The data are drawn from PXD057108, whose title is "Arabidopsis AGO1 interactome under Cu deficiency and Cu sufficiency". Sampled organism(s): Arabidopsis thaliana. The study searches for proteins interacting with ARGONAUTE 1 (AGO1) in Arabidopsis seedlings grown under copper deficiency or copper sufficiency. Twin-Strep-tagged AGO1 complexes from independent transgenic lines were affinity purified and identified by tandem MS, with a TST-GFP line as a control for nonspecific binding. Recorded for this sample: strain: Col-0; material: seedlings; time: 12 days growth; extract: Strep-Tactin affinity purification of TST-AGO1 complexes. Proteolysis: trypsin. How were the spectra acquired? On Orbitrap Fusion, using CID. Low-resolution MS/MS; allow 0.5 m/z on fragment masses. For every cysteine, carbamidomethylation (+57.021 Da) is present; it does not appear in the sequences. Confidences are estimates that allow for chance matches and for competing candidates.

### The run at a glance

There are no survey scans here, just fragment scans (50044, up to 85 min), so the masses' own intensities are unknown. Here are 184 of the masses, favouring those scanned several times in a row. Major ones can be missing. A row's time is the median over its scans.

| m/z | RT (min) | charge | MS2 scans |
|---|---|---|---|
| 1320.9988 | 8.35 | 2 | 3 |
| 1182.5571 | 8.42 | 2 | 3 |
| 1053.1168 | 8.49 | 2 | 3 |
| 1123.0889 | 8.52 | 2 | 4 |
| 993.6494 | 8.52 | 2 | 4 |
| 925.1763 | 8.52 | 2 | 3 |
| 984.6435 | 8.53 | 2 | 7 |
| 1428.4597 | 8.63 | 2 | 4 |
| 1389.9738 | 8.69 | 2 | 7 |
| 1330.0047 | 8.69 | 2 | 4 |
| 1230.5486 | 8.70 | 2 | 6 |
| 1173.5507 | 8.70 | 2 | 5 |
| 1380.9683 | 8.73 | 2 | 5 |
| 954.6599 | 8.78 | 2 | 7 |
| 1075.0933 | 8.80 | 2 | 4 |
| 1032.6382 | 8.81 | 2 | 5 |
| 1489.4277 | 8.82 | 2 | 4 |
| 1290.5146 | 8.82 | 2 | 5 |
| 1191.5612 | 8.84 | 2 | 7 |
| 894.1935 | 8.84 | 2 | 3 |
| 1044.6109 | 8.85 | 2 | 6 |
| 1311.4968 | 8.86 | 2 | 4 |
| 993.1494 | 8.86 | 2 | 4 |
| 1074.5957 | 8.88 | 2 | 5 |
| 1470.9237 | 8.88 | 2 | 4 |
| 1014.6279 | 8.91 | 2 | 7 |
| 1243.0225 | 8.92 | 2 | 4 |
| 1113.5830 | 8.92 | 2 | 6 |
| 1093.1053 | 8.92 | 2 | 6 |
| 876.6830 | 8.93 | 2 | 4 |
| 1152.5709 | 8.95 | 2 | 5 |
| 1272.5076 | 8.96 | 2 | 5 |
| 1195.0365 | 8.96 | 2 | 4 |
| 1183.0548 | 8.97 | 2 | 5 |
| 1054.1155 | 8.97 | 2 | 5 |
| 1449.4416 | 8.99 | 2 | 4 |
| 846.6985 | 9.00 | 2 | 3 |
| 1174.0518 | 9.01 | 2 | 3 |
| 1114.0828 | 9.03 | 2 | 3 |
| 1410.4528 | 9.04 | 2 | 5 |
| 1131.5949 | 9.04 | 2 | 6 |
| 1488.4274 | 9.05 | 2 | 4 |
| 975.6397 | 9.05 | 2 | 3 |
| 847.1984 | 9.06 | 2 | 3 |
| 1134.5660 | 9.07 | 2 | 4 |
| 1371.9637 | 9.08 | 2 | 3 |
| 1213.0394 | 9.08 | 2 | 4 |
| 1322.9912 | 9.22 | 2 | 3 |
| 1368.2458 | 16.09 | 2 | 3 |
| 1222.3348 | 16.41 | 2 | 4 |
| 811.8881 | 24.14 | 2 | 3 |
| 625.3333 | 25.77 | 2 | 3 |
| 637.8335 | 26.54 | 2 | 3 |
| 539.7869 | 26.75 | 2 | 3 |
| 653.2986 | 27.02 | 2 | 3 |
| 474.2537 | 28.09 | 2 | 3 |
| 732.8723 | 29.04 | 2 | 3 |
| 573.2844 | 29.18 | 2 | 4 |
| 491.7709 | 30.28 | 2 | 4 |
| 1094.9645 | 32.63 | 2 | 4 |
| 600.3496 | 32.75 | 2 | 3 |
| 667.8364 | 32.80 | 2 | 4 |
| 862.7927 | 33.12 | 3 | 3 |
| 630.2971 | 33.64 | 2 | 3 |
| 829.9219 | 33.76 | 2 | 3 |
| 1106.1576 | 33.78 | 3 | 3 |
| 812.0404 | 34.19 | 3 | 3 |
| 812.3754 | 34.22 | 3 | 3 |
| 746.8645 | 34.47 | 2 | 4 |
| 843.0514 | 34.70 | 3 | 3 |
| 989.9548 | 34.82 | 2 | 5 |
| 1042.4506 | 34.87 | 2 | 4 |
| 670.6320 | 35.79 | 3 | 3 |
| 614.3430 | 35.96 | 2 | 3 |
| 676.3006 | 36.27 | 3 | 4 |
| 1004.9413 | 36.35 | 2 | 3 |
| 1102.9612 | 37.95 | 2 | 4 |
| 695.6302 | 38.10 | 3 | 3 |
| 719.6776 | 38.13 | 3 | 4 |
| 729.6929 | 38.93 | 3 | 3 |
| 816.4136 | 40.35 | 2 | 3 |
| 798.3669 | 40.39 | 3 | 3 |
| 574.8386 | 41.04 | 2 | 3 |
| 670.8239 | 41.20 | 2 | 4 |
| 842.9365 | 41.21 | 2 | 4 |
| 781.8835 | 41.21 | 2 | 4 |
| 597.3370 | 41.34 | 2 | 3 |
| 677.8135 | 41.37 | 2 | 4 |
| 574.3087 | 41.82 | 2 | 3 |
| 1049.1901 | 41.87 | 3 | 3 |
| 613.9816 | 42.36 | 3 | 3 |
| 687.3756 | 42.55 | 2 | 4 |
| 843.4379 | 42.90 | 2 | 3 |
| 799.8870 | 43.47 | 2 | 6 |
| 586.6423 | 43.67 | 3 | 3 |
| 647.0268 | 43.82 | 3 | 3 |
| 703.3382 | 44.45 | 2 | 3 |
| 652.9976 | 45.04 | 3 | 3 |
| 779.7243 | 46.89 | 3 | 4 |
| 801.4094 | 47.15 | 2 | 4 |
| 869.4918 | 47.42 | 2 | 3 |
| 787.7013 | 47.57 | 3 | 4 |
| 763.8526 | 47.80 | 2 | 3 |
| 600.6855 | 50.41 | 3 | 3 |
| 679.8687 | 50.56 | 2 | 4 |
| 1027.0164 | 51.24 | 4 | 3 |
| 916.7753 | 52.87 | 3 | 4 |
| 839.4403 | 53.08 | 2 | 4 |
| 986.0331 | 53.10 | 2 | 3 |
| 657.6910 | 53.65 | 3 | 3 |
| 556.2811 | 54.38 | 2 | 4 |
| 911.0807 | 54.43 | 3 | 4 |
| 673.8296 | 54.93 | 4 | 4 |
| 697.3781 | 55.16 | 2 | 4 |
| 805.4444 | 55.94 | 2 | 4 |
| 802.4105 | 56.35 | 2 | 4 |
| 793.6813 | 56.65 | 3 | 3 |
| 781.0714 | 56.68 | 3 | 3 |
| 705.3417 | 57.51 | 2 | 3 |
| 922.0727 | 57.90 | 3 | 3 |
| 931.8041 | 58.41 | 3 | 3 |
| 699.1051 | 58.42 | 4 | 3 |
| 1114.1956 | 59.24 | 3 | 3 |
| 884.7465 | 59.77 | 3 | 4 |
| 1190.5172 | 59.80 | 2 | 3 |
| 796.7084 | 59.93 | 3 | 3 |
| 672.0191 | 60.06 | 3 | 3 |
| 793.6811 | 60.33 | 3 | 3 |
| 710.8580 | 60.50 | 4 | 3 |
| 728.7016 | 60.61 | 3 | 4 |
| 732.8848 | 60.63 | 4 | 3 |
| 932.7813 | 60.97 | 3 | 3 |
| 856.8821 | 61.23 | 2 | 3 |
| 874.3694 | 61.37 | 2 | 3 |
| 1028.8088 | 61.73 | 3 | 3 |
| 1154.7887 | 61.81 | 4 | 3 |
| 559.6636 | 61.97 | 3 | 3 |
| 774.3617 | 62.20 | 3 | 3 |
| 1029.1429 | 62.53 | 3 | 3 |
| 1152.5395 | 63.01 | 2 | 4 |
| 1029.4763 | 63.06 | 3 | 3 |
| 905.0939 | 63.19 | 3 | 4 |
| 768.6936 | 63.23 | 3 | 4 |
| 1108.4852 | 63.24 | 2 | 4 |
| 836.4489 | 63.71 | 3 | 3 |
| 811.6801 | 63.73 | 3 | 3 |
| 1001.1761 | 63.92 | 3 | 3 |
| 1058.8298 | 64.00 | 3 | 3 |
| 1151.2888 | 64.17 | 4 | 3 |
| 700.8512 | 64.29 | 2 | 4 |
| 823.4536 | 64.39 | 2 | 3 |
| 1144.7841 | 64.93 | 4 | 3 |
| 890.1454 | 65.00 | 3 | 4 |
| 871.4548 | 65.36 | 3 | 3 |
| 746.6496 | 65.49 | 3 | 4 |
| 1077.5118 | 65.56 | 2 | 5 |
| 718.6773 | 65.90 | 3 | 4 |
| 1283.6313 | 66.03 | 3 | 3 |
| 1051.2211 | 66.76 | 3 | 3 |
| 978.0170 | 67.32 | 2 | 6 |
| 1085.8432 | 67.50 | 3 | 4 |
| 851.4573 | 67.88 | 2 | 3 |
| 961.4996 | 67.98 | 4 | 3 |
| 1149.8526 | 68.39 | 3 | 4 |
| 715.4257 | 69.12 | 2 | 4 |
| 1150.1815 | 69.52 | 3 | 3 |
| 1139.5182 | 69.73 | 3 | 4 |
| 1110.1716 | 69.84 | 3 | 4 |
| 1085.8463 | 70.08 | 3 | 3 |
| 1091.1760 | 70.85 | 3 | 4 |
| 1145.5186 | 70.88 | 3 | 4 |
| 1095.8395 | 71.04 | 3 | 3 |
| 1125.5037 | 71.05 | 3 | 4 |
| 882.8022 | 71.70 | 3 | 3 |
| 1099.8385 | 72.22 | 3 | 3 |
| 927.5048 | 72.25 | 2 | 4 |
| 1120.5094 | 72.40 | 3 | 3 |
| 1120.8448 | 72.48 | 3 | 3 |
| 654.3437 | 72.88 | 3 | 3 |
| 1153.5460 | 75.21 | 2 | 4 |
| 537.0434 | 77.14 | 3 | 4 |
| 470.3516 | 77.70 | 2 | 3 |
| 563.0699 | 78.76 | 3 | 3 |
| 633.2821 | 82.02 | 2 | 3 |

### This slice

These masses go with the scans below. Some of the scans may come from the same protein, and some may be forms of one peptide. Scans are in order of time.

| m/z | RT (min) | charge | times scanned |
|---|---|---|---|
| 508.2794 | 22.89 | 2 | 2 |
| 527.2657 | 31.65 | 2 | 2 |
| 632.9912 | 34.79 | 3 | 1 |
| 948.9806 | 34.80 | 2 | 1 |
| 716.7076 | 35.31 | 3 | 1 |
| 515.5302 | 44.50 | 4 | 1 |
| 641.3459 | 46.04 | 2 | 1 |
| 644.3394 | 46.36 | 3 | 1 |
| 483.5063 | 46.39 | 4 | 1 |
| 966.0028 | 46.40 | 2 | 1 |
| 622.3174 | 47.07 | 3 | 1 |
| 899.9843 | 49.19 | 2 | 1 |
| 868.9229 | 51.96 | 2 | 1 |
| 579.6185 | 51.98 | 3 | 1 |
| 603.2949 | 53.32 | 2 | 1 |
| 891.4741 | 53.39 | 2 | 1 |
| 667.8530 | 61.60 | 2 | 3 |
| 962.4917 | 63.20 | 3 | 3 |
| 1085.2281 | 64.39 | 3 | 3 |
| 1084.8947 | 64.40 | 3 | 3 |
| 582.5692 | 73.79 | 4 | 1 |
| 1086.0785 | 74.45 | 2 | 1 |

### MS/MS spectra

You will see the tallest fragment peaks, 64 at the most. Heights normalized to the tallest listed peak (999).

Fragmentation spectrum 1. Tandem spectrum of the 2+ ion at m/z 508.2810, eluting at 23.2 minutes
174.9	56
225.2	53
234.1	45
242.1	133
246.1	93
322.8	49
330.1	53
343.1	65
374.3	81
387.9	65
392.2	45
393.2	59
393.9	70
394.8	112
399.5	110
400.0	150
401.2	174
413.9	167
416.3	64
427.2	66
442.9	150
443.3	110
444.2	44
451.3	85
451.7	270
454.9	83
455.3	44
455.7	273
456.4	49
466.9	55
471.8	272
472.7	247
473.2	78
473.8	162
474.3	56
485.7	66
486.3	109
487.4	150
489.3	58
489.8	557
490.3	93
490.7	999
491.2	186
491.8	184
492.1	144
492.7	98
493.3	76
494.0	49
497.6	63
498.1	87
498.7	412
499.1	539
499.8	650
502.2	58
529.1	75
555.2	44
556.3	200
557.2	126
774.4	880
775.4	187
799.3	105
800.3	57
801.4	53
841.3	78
Annotated peaks:
174.9 y1 +R
246.1 y2 +A
374.3 y3 +K
487.4 y4 +I
774.4 y7 +GDD
451.7 y8++ +Q
242.1 b2 +LQ
529.1 b5 +GDD
841.3 b8 +IKA
225.2 b2-NH3
499.1 parent-H2O++
775.4 y7 M+1
Best candidate: LQGDDIKAR (99%)
From: Uncharacterized protein (At2g23390, A0A178W2B7)

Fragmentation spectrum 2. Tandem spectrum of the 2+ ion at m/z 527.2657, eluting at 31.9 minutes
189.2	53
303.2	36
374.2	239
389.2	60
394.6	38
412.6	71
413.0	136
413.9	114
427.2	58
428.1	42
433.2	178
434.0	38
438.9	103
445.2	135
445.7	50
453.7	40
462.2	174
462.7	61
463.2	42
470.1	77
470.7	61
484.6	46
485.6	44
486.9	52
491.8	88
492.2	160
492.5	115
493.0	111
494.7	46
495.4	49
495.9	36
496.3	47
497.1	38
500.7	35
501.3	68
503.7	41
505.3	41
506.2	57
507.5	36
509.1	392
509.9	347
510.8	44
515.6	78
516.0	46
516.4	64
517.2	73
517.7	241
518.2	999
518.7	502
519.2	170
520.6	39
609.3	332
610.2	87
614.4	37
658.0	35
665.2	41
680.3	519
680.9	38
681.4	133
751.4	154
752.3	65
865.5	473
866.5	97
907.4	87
Annotated peaks:
389.2 y3 +LEK
609.3 y5 +GY
680.3 y6 +A
751.4 y7 +A
865.5 y8 +N
433.2 y8++
189.2 b2 +ST
303.2 b3 +N
374.2 b4 +A
445.2 b5 +A
907.4 b9
427.2 b5-H2O
518.2 parent-H2O++
610.2 y5 M+1
752.3 y7 M+1
866.5 y8 M+1
Best candidate: STNAAGYLEK (99%)
From: At3g26990 (At3g26990, Q66GK1)

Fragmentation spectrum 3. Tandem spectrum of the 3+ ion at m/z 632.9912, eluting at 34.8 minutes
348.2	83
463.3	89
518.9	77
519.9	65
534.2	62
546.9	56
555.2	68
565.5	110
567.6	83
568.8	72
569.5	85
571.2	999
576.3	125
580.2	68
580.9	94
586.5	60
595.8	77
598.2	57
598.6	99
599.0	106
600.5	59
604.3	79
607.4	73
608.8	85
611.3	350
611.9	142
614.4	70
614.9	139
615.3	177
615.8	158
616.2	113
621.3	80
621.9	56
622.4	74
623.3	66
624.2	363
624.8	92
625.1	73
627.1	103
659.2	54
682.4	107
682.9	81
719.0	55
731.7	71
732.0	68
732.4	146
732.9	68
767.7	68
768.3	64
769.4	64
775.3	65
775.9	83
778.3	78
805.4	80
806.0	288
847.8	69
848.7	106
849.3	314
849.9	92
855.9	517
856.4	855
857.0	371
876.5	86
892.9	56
Annotated peaks:
348.2 y3 +SNK
463.3 y4 +D
778.3 y7 +AED
682.4 y12++
732.4 y13++ +V
805.4 y14++ +F
856.4 y15++ +T
571.2 y15+++
534.2 b5
775.9 b14++
627.1 parent-H2O+++
Best candidate: SVTFVTKVEKAEDDSNK (90%)
From: Nitrilase 1 (NIT1, P32961)

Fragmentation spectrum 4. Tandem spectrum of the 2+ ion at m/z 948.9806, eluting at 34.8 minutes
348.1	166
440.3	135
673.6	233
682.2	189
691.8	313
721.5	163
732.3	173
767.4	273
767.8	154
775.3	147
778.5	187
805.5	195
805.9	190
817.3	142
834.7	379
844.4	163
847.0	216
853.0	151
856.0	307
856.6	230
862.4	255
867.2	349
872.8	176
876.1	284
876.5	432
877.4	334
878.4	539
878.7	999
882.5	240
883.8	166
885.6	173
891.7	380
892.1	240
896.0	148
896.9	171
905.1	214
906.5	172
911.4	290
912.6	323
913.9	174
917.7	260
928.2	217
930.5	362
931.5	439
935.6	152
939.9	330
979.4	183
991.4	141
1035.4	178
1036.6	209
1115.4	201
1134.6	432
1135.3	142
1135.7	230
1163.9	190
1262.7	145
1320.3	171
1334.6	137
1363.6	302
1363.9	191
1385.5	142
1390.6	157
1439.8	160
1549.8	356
The same neutral mass as scan 3, in a different charge state and at about the same time. Shared peaks include that scan's y3, y7, y12++, y14++ and y15++.
Annotated peaks:
348.1 y3 +SNK
778.5 y7
906.5 y8 +K
1035.4 y9 +E
1134.6 y10 +V
1262.7 y11 +K
1363.6 y12 +T
682.2 y12++
805.5 y14++ +FV
856.0 y15++ +T
862.4 b8
991.4 b9 +E
1549.8 b14
876.1 b16++ +SN
844.4 b8-H2O
939.9 parent-H2O++
Best candidate: SVTFVTKVEKAEDDSNK (99%)
From: Nitrilase 1 (NIT1, P32961)

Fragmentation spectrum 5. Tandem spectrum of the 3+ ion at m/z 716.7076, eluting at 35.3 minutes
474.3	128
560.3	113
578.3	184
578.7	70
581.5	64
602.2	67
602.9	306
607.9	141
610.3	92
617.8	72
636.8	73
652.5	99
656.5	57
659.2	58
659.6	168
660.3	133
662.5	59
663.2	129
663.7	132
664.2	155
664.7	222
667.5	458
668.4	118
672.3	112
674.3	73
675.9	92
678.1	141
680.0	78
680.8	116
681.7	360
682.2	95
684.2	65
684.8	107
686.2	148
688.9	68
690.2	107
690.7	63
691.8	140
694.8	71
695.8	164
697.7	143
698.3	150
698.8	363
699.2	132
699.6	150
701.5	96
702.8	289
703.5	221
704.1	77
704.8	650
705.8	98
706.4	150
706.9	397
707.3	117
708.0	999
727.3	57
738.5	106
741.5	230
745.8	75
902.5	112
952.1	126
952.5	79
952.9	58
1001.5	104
Annotated peaks:
667.5 y7
738.5 y8 +A
610.3 y13++
745.8 y15++ +RD
741.5 b14++
902.5 b18++
952.1 b19++ +V
668.4 y7 M+1
Best candidate: ATQEVERDLSSGHAPGPAVVK (90%)
From: At3g26990 (At3g26990, Q66GK1)

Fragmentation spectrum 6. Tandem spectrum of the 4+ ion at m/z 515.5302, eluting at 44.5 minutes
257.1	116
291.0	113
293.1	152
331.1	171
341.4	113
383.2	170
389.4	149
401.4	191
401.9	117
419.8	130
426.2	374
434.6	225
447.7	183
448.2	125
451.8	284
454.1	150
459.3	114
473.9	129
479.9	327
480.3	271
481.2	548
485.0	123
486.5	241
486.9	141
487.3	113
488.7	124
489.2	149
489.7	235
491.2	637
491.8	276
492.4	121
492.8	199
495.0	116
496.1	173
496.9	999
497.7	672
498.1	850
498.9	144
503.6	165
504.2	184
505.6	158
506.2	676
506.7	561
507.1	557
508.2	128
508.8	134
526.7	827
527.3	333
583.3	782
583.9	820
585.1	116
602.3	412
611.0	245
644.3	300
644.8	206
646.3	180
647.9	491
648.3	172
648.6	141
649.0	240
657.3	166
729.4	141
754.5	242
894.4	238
Annotated peaks:
644.3 y5
491.2 y8++ +LSH
526.7 y9++ +A
583.3 y10++ +I
647.9 y11++ +E
729.4 y12++ +Y
602.3 b6
894.4 b8 +YE
447.7 b8++
504.2 b9++ +I
Best candidate: KLSDSAYEIALSHIKNNR (90%)
From: ATP-dependent zinc metalloprotease FTSH 2, chloroplastic (FTSH2, O80860)

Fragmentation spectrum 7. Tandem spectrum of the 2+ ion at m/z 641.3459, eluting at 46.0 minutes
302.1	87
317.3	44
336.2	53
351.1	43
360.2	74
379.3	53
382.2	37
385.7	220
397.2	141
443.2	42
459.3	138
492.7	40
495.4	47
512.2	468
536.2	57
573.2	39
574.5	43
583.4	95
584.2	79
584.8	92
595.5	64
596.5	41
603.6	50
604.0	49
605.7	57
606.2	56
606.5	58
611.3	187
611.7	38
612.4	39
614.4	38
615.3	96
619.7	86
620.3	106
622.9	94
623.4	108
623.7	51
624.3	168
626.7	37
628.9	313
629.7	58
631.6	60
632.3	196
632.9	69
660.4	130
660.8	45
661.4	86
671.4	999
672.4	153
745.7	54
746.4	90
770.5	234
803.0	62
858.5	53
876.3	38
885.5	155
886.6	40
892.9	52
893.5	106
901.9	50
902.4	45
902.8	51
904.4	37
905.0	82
Annotated peaks:
360.2 y3 +KGR
459.3 y4 +V
671.4 y6 +PD
336.2 y6++
770.5 y7 +V
385.7 y7++
885.5 y8 +D
397.2 b4
512.2 b5 +D
611.3 b6 +V
904.4 b9-H2O
632.3 parent-H2O++
672.4 y6 M+1
886.6 y8 M+1
Best candidate: [Gln->pyro-Glu]-QVSVDVPDVKGR (99%)
From: ATP-dependent zinc metalloprotease FTSH 2, chloroplastic (FTSH2, O80860) (or a close relative)

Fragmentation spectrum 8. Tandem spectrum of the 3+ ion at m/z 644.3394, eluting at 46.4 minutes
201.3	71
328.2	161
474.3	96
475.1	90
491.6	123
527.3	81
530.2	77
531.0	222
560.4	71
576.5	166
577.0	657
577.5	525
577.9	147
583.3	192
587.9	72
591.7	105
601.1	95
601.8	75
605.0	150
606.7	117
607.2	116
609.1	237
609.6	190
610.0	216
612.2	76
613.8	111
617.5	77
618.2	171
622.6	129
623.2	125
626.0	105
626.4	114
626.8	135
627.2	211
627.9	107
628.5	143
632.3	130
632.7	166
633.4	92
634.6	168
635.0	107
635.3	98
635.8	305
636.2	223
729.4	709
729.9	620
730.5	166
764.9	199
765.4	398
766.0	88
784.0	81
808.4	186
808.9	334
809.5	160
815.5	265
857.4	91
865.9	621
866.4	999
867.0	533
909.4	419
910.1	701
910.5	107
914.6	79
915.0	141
Compared with scan 6, this peptide measures about 128.10 Da lighter. Recurring here: scan 6's y8++, y10++ and y12++. Shifted by that mass: that scan's b6 to 474.3 (b5 here).
Annotated peaks:
491.6 y8++
583.3 y10++ +IA
729.4 y12++ +YE
808.9 y14++ +SA
866.4 y15++ +D
909.4 y16++ +S
201.3 b2 +LS
474.3 b5 +DSA
626.4 y5-H2O
764.9 b14++ or y13++
Best candidate: LSDSAYEIALSHIKNNR (99%)
From: ATP-dependent zinc metalloprotease FTSH 2, chloroplastic (FTSH2, O80860)

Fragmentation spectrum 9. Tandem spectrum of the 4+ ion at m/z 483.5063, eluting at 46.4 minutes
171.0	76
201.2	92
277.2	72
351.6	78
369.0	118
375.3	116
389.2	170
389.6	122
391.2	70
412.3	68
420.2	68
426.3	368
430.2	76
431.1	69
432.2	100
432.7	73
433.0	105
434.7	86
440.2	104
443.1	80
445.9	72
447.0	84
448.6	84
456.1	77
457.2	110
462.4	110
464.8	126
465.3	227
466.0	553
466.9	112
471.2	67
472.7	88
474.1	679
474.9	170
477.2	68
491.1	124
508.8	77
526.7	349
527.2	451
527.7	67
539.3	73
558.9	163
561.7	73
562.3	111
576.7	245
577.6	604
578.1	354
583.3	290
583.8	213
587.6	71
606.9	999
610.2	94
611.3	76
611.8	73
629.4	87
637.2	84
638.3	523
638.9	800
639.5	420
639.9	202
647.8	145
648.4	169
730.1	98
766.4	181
Same neutral mass as scan 8, in a different charge state and at about the same time. The peaks in common include that scan's b2, b5, y8++ and y10++.
Annotated peaks:
391.2 y6++
434.7 y7++ +S
491.1 y8++ +L
527.2 y9++ +A
583.3 y10++ +I
389.6 y10+++
647.8 y11++ +E
578.1 y15+++
606.9 y16+++ +S
201.2 b2 +LS
474.1 b5 +DSA
637.2 b6 +Y
766.4 b7 +E
440.2 b8++ +I
456.1 b5-H2O
Best candidate: LSDSAYEIALSHIKNNR (99%)
From: ATP-dependent zinc metalloprotease FTSH 2, chloroplastic (FTSH2, O80860)

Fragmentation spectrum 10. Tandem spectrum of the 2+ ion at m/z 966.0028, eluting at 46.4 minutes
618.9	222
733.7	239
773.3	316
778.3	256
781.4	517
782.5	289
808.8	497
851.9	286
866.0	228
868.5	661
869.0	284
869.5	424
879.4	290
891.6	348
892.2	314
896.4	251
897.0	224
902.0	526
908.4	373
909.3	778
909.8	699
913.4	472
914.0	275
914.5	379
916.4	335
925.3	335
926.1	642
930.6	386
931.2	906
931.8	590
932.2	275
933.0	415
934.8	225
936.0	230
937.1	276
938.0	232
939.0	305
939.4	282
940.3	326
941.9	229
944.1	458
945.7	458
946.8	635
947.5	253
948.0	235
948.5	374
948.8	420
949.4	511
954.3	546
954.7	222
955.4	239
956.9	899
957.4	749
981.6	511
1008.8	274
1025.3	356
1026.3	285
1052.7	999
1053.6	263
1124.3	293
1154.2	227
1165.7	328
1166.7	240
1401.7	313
The same neutral mass as scan 8, at another charge and at about the same time. Recurring here: scan 8's y14++, y15++ and y16++.
Annotated peaks:
781.4 y6
868.5 y7 +S
981.6 y8 +L
1052.7 y9 +A
1165.7 y10 +I
808.8 y14++
866.0 y15++ +D
909.8 y16++ +S
879.4 b8
956.9 parent-H2O++
782.5 y6 M+1
1053.6 y9 M+1
1166.7 y10 M+1
Best candidate: LSDSAYEIALSHIKNNR (99%)
From: ATP-dependent zinc metalloprotease FTSH 2, chloroplastic (FTSH2, O80860)

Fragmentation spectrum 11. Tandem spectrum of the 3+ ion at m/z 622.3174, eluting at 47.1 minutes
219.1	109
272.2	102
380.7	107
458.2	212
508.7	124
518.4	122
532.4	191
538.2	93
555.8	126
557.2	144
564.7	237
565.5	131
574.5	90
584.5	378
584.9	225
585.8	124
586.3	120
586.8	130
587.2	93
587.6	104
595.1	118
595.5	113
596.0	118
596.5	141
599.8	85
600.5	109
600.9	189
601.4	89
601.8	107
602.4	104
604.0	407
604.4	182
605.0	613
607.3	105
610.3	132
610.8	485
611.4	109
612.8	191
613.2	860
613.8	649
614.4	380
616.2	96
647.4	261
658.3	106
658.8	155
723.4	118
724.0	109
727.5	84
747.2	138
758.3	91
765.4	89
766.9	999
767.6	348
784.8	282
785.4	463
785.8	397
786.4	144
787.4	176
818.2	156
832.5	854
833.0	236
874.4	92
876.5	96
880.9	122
Annotated peaks:
532.4 y5
647.4 y6 +D
538.2 y10++
595.1 y11++ +L
723.4 y13++ +EK
766.9 y14++ +S
832.5 y15++ +M
584.5 y16+++ +S
Best candidate: NSMSEKLAEDIDSAVKK (99%)
From: ATP-dependent zinc metalloprotease FTSH 2, chloroplastic (FTSH2, O80860)

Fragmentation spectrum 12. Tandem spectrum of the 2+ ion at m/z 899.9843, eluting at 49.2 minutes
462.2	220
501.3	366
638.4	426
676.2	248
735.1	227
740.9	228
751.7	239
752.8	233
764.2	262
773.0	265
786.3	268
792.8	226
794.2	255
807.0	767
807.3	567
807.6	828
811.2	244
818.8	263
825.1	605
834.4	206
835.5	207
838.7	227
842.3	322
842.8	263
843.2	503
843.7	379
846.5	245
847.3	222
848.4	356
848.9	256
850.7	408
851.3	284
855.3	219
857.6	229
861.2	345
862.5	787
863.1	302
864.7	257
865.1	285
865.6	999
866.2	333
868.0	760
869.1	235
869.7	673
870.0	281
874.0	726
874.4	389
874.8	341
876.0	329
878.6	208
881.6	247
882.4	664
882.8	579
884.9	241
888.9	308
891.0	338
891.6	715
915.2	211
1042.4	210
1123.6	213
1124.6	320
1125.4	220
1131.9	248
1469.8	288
Annotated peaks:
501.3 y5
638.4 y6 +H
850.7 y8 +VL
1123.6 y11 +SAD
807.0 y16++
676.2 b7
834.4 b9 +SA
735.1 b15++ or a8
891.0 parent-H2O++
Best candidate: SVSATETSADVLHGIAIK (90%)
From: RNA polymerase II C-terminal domain phosphatase-like 1 (CPL1, Q5YDB6)

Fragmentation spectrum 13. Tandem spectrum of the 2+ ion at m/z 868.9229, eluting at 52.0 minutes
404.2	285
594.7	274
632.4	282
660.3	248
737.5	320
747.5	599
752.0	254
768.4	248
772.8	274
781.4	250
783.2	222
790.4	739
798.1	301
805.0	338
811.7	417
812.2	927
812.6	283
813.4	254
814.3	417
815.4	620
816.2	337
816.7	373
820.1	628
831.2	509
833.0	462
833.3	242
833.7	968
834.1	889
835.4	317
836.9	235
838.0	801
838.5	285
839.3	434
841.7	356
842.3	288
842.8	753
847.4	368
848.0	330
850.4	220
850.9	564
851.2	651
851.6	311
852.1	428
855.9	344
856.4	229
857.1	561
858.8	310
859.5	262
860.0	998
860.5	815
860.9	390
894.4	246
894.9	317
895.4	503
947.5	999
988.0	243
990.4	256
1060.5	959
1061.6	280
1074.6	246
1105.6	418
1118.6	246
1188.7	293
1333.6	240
Annotated peaks:
404.2 y4
632.4 y6 +ID
747.5 y7 +D
947.5 y9 +AE
1060.5 y10 +L
1188.7 y11 +K
594.7 y11++
768.4 y14++ +MSE
812.2 y15++ +S
790.4 b7
990.4 b9 +AE
1105.6 b10 +D
1333.6 b12 +ID
660.3 b6-NH3
860.0 parent-H2O++
1061.6 y10 M+1
Best candidate: NSMSEKLAEDIDSAVK (99%)
From: ATP-dependent zinc metalloprotease FTSH 2, chloroplastic (FTSH2, O80860)

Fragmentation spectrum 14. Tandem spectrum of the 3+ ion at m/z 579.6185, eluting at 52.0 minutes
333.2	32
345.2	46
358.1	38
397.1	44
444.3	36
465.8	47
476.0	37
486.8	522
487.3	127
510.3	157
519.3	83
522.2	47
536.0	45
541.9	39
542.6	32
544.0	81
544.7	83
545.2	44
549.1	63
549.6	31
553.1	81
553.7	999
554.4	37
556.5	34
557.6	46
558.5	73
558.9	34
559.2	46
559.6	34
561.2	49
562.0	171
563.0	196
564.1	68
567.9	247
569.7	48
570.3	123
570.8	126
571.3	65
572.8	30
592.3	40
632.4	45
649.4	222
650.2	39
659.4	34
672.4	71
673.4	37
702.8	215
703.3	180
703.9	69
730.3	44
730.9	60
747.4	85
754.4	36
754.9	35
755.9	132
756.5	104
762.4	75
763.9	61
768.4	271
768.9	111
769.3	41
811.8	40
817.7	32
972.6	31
The same neutral mass as scan 13, at another charge and at about the same time. Shared peaks include that scan's y6, y7 and y14++.
Annotated peaks:
519.3 y5
632.4 y6 +I
747.4 y7 +D
702.8 y13++
768.4 y14++ +M
333.2 b3 +NSM
549.1 b5 +SE
553.7 b10++
486.8 b9-H2O++
649.4 a6
544.7 b10-NH3++ or b10-H2O++
Best candidate: NSMSEKLAEDIDSAVK (99%)
From: ATP-dependent zinc metalloprotease FTSH 2, chloroplastic (FTSH2, O80860)

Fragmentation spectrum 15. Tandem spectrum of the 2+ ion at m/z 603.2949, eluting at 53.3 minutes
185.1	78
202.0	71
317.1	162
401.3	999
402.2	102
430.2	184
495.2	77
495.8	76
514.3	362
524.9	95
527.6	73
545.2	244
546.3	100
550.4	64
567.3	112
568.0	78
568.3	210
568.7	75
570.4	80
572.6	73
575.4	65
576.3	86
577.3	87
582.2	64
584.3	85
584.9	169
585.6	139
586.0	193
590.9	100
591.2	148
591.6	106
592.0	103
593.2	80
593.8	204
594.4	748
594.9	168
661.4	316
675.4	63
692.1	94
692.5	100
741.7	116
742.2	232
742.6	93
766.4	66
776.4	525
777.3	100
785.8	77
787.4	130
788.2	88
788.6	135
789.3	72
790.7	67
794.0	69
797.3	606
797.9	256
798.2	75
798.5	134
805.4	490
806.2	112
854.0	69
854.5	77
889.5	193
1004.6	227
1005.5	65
Annotated peaks:
401.3 y3 +PER
514.3 y4 +L
661.4 y5 +F
776.4 y6 +D
889.5 y7 +L
1004.6 y8 +D
202.0 b2 +NS
317.1 b3 +D
430.2 b4 +L
545.2 b5 +D
805.4 b7 +FL
185.1 b2-NH3
787.4 b7-H2O
594.4 parent-H2O++
402.2 y3 M+1
546.3 b5 M+1
777.3 y6 M+1
806.2 b7 M+1
1005.5 y8 M+1
Best candidate: NSDLDFLPER (99%)
From: RNA polymerase II C-terminal domain phosphatase-like 1 (CPL1, Q5YDB6)

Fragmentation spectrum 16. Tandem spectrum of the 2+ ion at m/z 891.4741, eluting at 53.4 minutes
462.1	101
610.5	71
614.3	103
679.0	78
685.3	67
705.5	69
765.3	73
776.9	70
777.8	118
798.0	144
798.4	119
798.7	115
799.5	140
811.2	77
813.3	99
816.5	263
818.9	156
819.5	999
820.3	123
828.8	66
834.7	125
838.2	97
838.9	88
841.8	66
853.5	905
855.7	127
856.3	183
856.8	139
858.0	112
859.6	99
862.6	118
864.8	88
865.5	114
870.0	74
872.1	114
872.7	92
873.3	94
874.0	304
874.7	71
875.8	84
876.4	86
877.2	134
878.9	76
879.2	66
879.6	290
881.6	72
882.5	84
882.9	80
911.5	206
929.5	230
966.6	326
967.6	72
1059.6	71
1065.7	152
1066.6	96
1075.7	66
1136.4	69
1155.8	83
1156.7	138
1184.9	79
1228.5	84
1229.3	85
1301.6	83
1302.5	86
Annotated peaks:
614.3 y5
685.3 y6 +A
853.5 y8 +PA
966.6 y9 +L
1065.7 y10 +V
816.5 b9
929.5 b10 +L
798.4 b9-H2O
911.5 b10-H2O
882.5 parent-H2O++
967.6 y9 M+1
1066.6 y10 M+1
Best candidate: EAISASSAVLPAANIDPR (90%)
From: RNA polymerase II C-terminal domain phosphatase-like 1 (CPL1, Q5YDB6)

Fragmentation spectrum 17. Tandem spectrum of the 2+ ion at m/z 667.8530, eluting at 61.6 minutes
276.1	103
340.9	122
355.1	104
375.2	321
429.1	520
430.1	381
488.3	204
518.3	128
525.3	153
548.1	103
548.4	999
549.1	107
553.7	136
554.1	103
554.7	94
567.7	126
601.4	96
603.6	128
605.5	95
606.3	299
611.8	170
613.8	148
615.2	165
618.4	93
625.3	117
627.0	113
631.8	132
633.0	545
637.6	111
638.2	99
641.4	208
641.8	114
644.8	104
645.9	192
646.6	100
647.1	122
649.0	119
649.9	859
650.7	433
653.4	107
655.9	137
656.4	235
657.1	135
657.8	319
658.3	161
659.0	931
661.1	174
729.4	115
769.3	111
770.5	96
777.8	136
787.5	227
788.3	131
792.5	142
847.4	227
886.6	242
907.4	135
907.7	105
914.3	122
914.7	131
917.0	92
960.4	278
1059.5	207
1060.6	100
Annotated peaks:
276.1 y2 +EK
375.2 y3 +V
488.3 y4 +L
601.4 y5 +I
729.4 y6 +Q
914.7 y8 +NA
618.4 y11++ +SSF
606.3 b6
847.4 b8 +QI
960.4 b9 +L
1059.5 b10 +V
518.3 b5-NH3
659.0 parent-H2O++
1060.6 b10 M+1
Best candidate: [Acetyl]-GSSFNAQILVEK (99%)
From: At3g26990 (At3g26990, Q66GK1)

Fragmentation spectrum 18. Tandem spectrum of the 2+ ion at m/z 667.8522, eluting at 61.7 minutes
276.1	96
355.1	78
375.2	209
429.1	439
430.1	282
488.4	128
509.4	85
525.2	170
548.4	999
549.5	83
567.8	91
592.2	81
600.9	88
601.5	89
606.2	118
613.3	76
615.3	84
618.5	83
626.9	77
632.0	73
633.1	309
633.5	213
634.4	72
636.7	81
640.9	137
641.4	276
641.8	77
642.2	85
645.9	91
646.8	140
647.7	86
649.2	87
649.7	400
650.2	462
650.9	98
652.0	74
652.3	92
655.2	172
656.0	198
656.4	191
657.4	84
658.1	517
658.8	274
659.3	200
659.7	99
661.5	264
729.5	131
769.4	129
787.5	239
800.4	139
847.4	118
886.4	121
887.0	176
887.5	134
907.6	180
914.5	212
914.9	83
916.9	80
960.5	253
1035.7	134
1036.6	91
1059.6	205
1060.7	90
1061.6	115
Same precursor as scan 17 and at about the same time. The peaks in common include that scan's b10, y2, y3, y4, y5, y6, y8 and y11++.
Annotated peaks:
276.1 y2 +EK
375.2 y3 +V
488.4 y4 +L
601.5 y5 +I
729.5 y6 +Q
800.4 y7 +A
914.5 y8 +N
1061.6 y9 +F
618.5 y11++ +SS
606.2 b6
847.4 b8 +QI
960.5 b9 +L
1059.6 b10 +V
1060.7 b10 M+1
Best candidate: [Acetyl]-GSSFNAQILVEK (99%)
From: At3g26990 (At3g26990, Q66GK1)

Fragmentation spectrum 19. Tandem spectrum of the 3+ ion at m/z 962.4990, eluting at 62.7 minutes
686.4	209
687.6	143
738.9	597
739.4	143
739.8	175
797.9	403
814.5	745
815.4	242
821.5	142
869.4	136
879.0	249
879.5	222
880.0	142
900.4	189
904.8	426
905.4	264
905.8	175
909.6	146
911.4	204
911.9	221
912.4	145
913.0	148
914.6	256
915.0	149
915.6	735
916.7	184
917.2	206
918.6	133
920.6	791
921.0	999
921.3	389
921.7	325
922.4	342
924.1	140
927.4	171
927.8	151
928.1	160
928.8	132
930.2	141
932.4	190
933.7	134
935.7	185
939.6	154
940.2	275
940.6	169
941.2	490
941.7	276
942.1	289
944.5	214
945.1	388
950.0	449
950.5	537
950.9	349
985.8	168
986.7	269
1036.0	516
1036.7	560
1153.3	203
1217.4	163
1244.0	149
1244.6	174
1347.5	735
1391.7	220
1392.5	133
Annotated peaks:
814.5 y7
915.6 y8 +T
986.7 y9 +A
821.5 b8
918.6 b9 +P
1244.6 b11 +YY
879.0 b16++
914.6 b17++ +A
950.0 b18++ +A
985.8 b19++ +A
1036.0 b20++ +T
815.4 y7 M+1
916.7 y8 M+1
Best candidate: VHVVPAFAPYYSPQAEAAATPVLCVAR at M+1 (80%)
From: RNA polymerase II C-terminal domain phosphatase-like 1 (CPL1, Q5YDB6), if the peptide is right

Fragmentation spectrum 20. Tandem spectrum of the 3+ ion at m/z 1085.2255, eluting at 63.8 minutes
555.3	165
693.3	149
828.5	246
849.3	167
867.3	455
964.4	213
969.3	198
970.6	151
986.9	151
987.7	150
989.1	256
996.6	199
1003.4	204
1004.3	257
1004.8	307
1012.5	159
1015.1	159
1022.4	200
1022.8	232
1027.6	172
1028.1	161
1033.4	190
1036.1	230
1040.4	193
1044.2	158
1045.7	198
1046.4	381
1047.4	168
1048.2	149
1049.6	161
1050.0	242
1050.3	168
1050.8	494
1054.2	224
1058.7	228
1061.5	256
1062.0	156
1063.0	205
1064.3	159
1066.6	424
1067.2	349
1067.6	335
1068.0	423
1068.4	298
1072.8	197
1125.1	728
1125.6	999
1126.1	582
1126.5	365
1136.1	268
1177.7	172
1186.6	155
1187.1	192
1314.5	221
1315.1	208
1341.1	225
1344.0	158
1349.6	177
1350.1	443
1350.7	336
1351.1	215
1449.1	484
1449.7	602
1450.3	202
Annotated peaks:
555.3 y6
1028.1 y21++
1125.1 y23++ +PP
1004.3 b9
1136.1 b21++
1186.6 b22++ +T
1314.5 b25++ +PAS
1350.1 b26++ +A
1449.1 b28++ +PT
964.4 y11-H2O
1177.7 b22-H2O++
Best candidate: AILSEFTEIPPENRVPSSTTTTPASAPTPAAV at M+1 (35%) or AILSEFTEIPPEN[Deamidated]RVPSSTTTTPASAPTPAAV (30%)
From: ATP-dependent zinc metalloprotease FTSH 2, chloroplastic (FTSH2, O80860), if the peptide is right

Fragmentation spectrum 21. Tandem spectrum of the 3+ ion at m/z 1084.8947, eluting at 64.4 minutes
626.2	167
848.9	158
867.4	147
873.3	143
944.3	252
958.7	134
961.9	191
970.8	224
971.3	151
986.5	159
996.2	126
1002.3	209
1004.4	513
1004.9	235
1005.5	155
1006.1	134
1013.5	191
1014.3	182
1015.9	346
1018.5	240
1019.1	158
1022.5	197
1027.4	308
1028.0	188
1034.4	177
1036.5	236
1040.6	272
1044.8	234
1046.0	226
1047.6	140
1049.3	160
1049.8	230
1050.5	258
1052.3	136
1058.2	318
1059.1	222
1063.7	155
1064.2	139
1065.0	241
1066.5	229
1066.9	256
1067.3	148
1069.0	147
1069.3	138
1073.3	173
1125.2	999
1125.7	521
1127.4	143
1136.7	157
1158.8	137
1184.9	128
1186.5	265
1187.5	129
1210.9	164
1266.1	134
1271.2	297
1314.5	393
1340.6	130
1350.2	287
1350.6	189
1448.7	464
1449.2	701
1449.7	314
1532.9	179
Annotated peaks:
626.2 y7
1028.0 y21++
1125.2 y23++ +PP
1004.4 b9
1186.5 b22++
1314.5 b25++ +PAS
1449.2 b28++ +APT
1532.9 b30++ +PA
873.3 b8-H2O
986.5 b9-H2O
Best candidate: AILSEFTEIPPENRVPSSTTTTPASAPTPAAV (90%)
From: ATP-dependent zinc metalloprotease FTSH 2, chloroplastic (FTSH2, O80860)

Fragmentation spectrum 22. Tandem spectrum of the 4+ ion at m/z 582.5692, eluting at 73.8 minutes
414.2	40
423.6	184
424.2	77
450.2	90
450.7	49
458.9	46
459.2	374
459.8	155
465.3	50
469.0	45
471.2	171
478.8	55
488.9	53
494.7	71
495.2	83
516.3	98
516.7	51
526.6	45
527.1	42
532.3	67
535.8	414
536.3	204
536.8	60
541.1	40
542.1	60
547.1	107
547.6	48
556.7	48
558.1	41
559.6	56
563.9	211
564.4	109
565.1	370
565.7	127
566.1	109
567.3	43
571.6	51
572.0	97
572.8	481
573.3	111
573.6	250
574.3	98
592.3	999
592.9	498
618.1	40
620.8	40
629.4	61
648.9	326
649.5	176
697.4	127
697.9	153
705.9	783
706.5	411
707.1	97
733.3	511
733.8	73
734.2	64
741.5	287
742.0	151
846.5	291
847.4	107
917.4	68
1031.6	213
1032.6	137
Annotated peaks:
459.2 y4
535.8 y10++
592.3 y11++ +L
648.9 y12++ +L
705.9 y13++ +N
471.2 y13+++
741.5 y14++ +A
733.3 b8
846.5 b9 +L
917.4 b10 +A
1031.6 b11 +N
516.3 b11++
572.8 b12++ +L
629.4 b13++ +L
563.9 b12-H2O++
847.4 b9 M+1
1032.6 b11 M+1
Best candidate: TPGFSGADLANLLNEAAILAGRR (99%)
From: ATP-dependent zinc metalloprotease FTSH 2, chloroplastic (FTSH2, O80860) (or a close relative)

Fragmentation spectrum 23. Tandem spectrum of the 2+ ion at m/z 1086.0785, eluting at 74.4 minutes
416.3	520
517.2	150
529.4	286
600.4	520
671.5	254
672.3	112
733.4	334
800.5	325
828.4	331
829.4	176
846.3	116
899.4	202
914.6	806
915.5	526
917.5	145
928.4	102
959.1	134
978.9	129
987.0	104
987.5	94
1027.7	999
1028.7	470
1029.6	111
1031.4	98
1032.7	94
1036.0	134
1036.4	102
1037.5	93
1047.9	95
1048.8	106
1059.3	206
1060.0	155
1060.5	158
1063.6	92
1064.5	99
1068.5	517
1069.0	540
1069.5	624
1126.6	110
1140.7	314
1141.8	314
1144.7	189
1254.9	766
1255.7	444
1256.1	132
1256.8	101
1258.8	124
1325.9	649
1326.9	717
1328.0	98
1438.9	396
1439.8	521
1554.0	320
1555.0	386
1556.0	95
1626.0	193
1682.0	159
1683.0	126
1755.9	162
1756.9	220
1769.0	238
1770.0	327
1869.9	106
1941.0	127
Annotated peaks:
416.3 y4
529.4 y5 +I
671.5 y7 +AA
800.5 y8 +E
914.6 y9 +N
1027.7 y10 +L
1140.7 y11 +L
1254.9 y12 +N
1325.9 y13 +A
1438.9 y14 +L
1554.0 y15 +D
1682.0 y17 +GA
1769.0 y18 +S
733.4 b8
917.5 b10 +LA
1144.7 b12 +NL
1755.9 b18
828.4 b9-H2O
899.4 b10-H2O
1126.6 b12-H2O
600.4 y6 or b7-H2O
672.3 y7 M+1
829.4 b9-H2O M+1
915.5 y9 M+1
1028.7 y10 M+1
1255.7 y12 M+1
1555.0 y15 M+1
1683.0 y17 M+1
Best candidate: TPGFSGADLANLLNEAAILAGR (99%)
From: ATP-dependent zinc metalloprotease FTSH 2, chloroplastic (FTSH2, O80860) (or a close relative)

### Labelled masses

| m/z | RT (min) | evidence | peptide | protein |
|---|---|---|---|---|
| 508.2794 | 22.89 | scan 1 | LQGDDIKAR | Uncharacterized protein (A0A178W2B7) |
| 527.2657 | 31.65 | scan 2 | STNAAGYLEK | At3g26990 (Q66GK1) |
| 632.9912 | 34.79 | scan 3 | SVTFVTKVEKAEDDSNK | NIT1 |
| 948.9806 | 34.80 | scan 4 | SVTFVTKVEKAEDDSNK | NIT1 |
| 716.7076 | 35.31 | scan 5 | ATQEVERDLSSGHAPGPAVVK | At3g26990 (Q66GK1) |
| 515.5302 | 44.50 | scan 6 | KLSDSAYEIALSHIKNNR | FTSH2 |
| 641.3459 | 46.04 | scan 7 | [Gln->pyro-Glu]-QVSVDVPDVKGR | FTSH2 (or a close relative) |
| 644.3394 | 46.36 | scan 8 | LSDSAYEIALSHIKNNR | FTSH2 |
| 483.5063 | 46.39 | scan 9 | LSDSAYEIALSHIKNNR | FTSH2 |
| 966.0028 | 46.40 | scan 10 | LSDSAYEIALSHIKNNR | FTSH2 |
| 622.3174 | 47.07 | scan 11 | NSMSEKLAEDIDSAVKK | FTSH2 |
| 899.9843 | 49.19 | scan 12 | SVSATETSADVLHGIAIK | CPL1 |
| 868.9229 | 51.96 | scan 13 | NSMSEKLAEDIDSAVK | FTSH2 |
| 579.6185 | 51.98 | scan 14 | NSMSEKLAEDIDSAVK | FTSH2 |
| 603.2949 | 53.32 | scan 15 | NSDLDFLPER | CPL1 |
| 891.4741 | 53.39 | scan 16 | EAISASSAVLPAANIDPR | CPL1 |
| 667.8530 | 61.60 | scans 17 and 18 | [Acetyl]-GSSFNAQILVEK | At3g26990 (Q66GK1) |
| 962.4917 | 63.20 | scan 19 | VHVVPAFAPYYSPQAEAAATPVLCVAR at M+1 (uncertain) | CPL1, if the peptide is right |
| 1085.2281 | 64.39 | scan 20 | AILSEFTEIPPENRVPSSTTTTPASAPTPAAV at M+1 (only a guess) | FTSH2, if the peptide is right |
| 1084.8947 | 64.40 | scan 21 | AILSEFTEIPPENRVPSSTTTTPASAPTPAAV | FTSH2 |
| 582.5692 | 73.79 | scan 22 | TPGFSGADLANLLNEAAILAGRR | FTSH2 (or a close relative) |
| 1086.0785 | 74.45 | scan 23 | TPGFSGADLANLLNEAAILAGR | FTSH2 (or a close relative) |

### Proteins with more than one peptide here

- Scans 2, 5, 17 and 18: 3 peptides of At3g26990 (At3g26990, Q66GK1). These scans cover residues 2-13 and 184-214 of its 513 residues.
- Scans 6, 7, 8, 9, 10, 11, 13, 14, 21, 22 and 23: 8 peptides of ATP-dependent zinc metalloprotease FTSH 2, chloroplastic (FTSH2, O80860). These scans cover residues 391-402, 428-450, 608-641 and 664-695 of its 695 residues. 3 of the peptides could also come from a close relative. Scan 20 may belong here too.
- Scans 12, 15 and 16: 3 peptides of RNA polymerase II C-terminal domain phosphatase-like 1 (CPL1, Q5YDB6). These scans cover residues 475-492 and 710-737 of its 967 residues. Scan 19 may belong here too.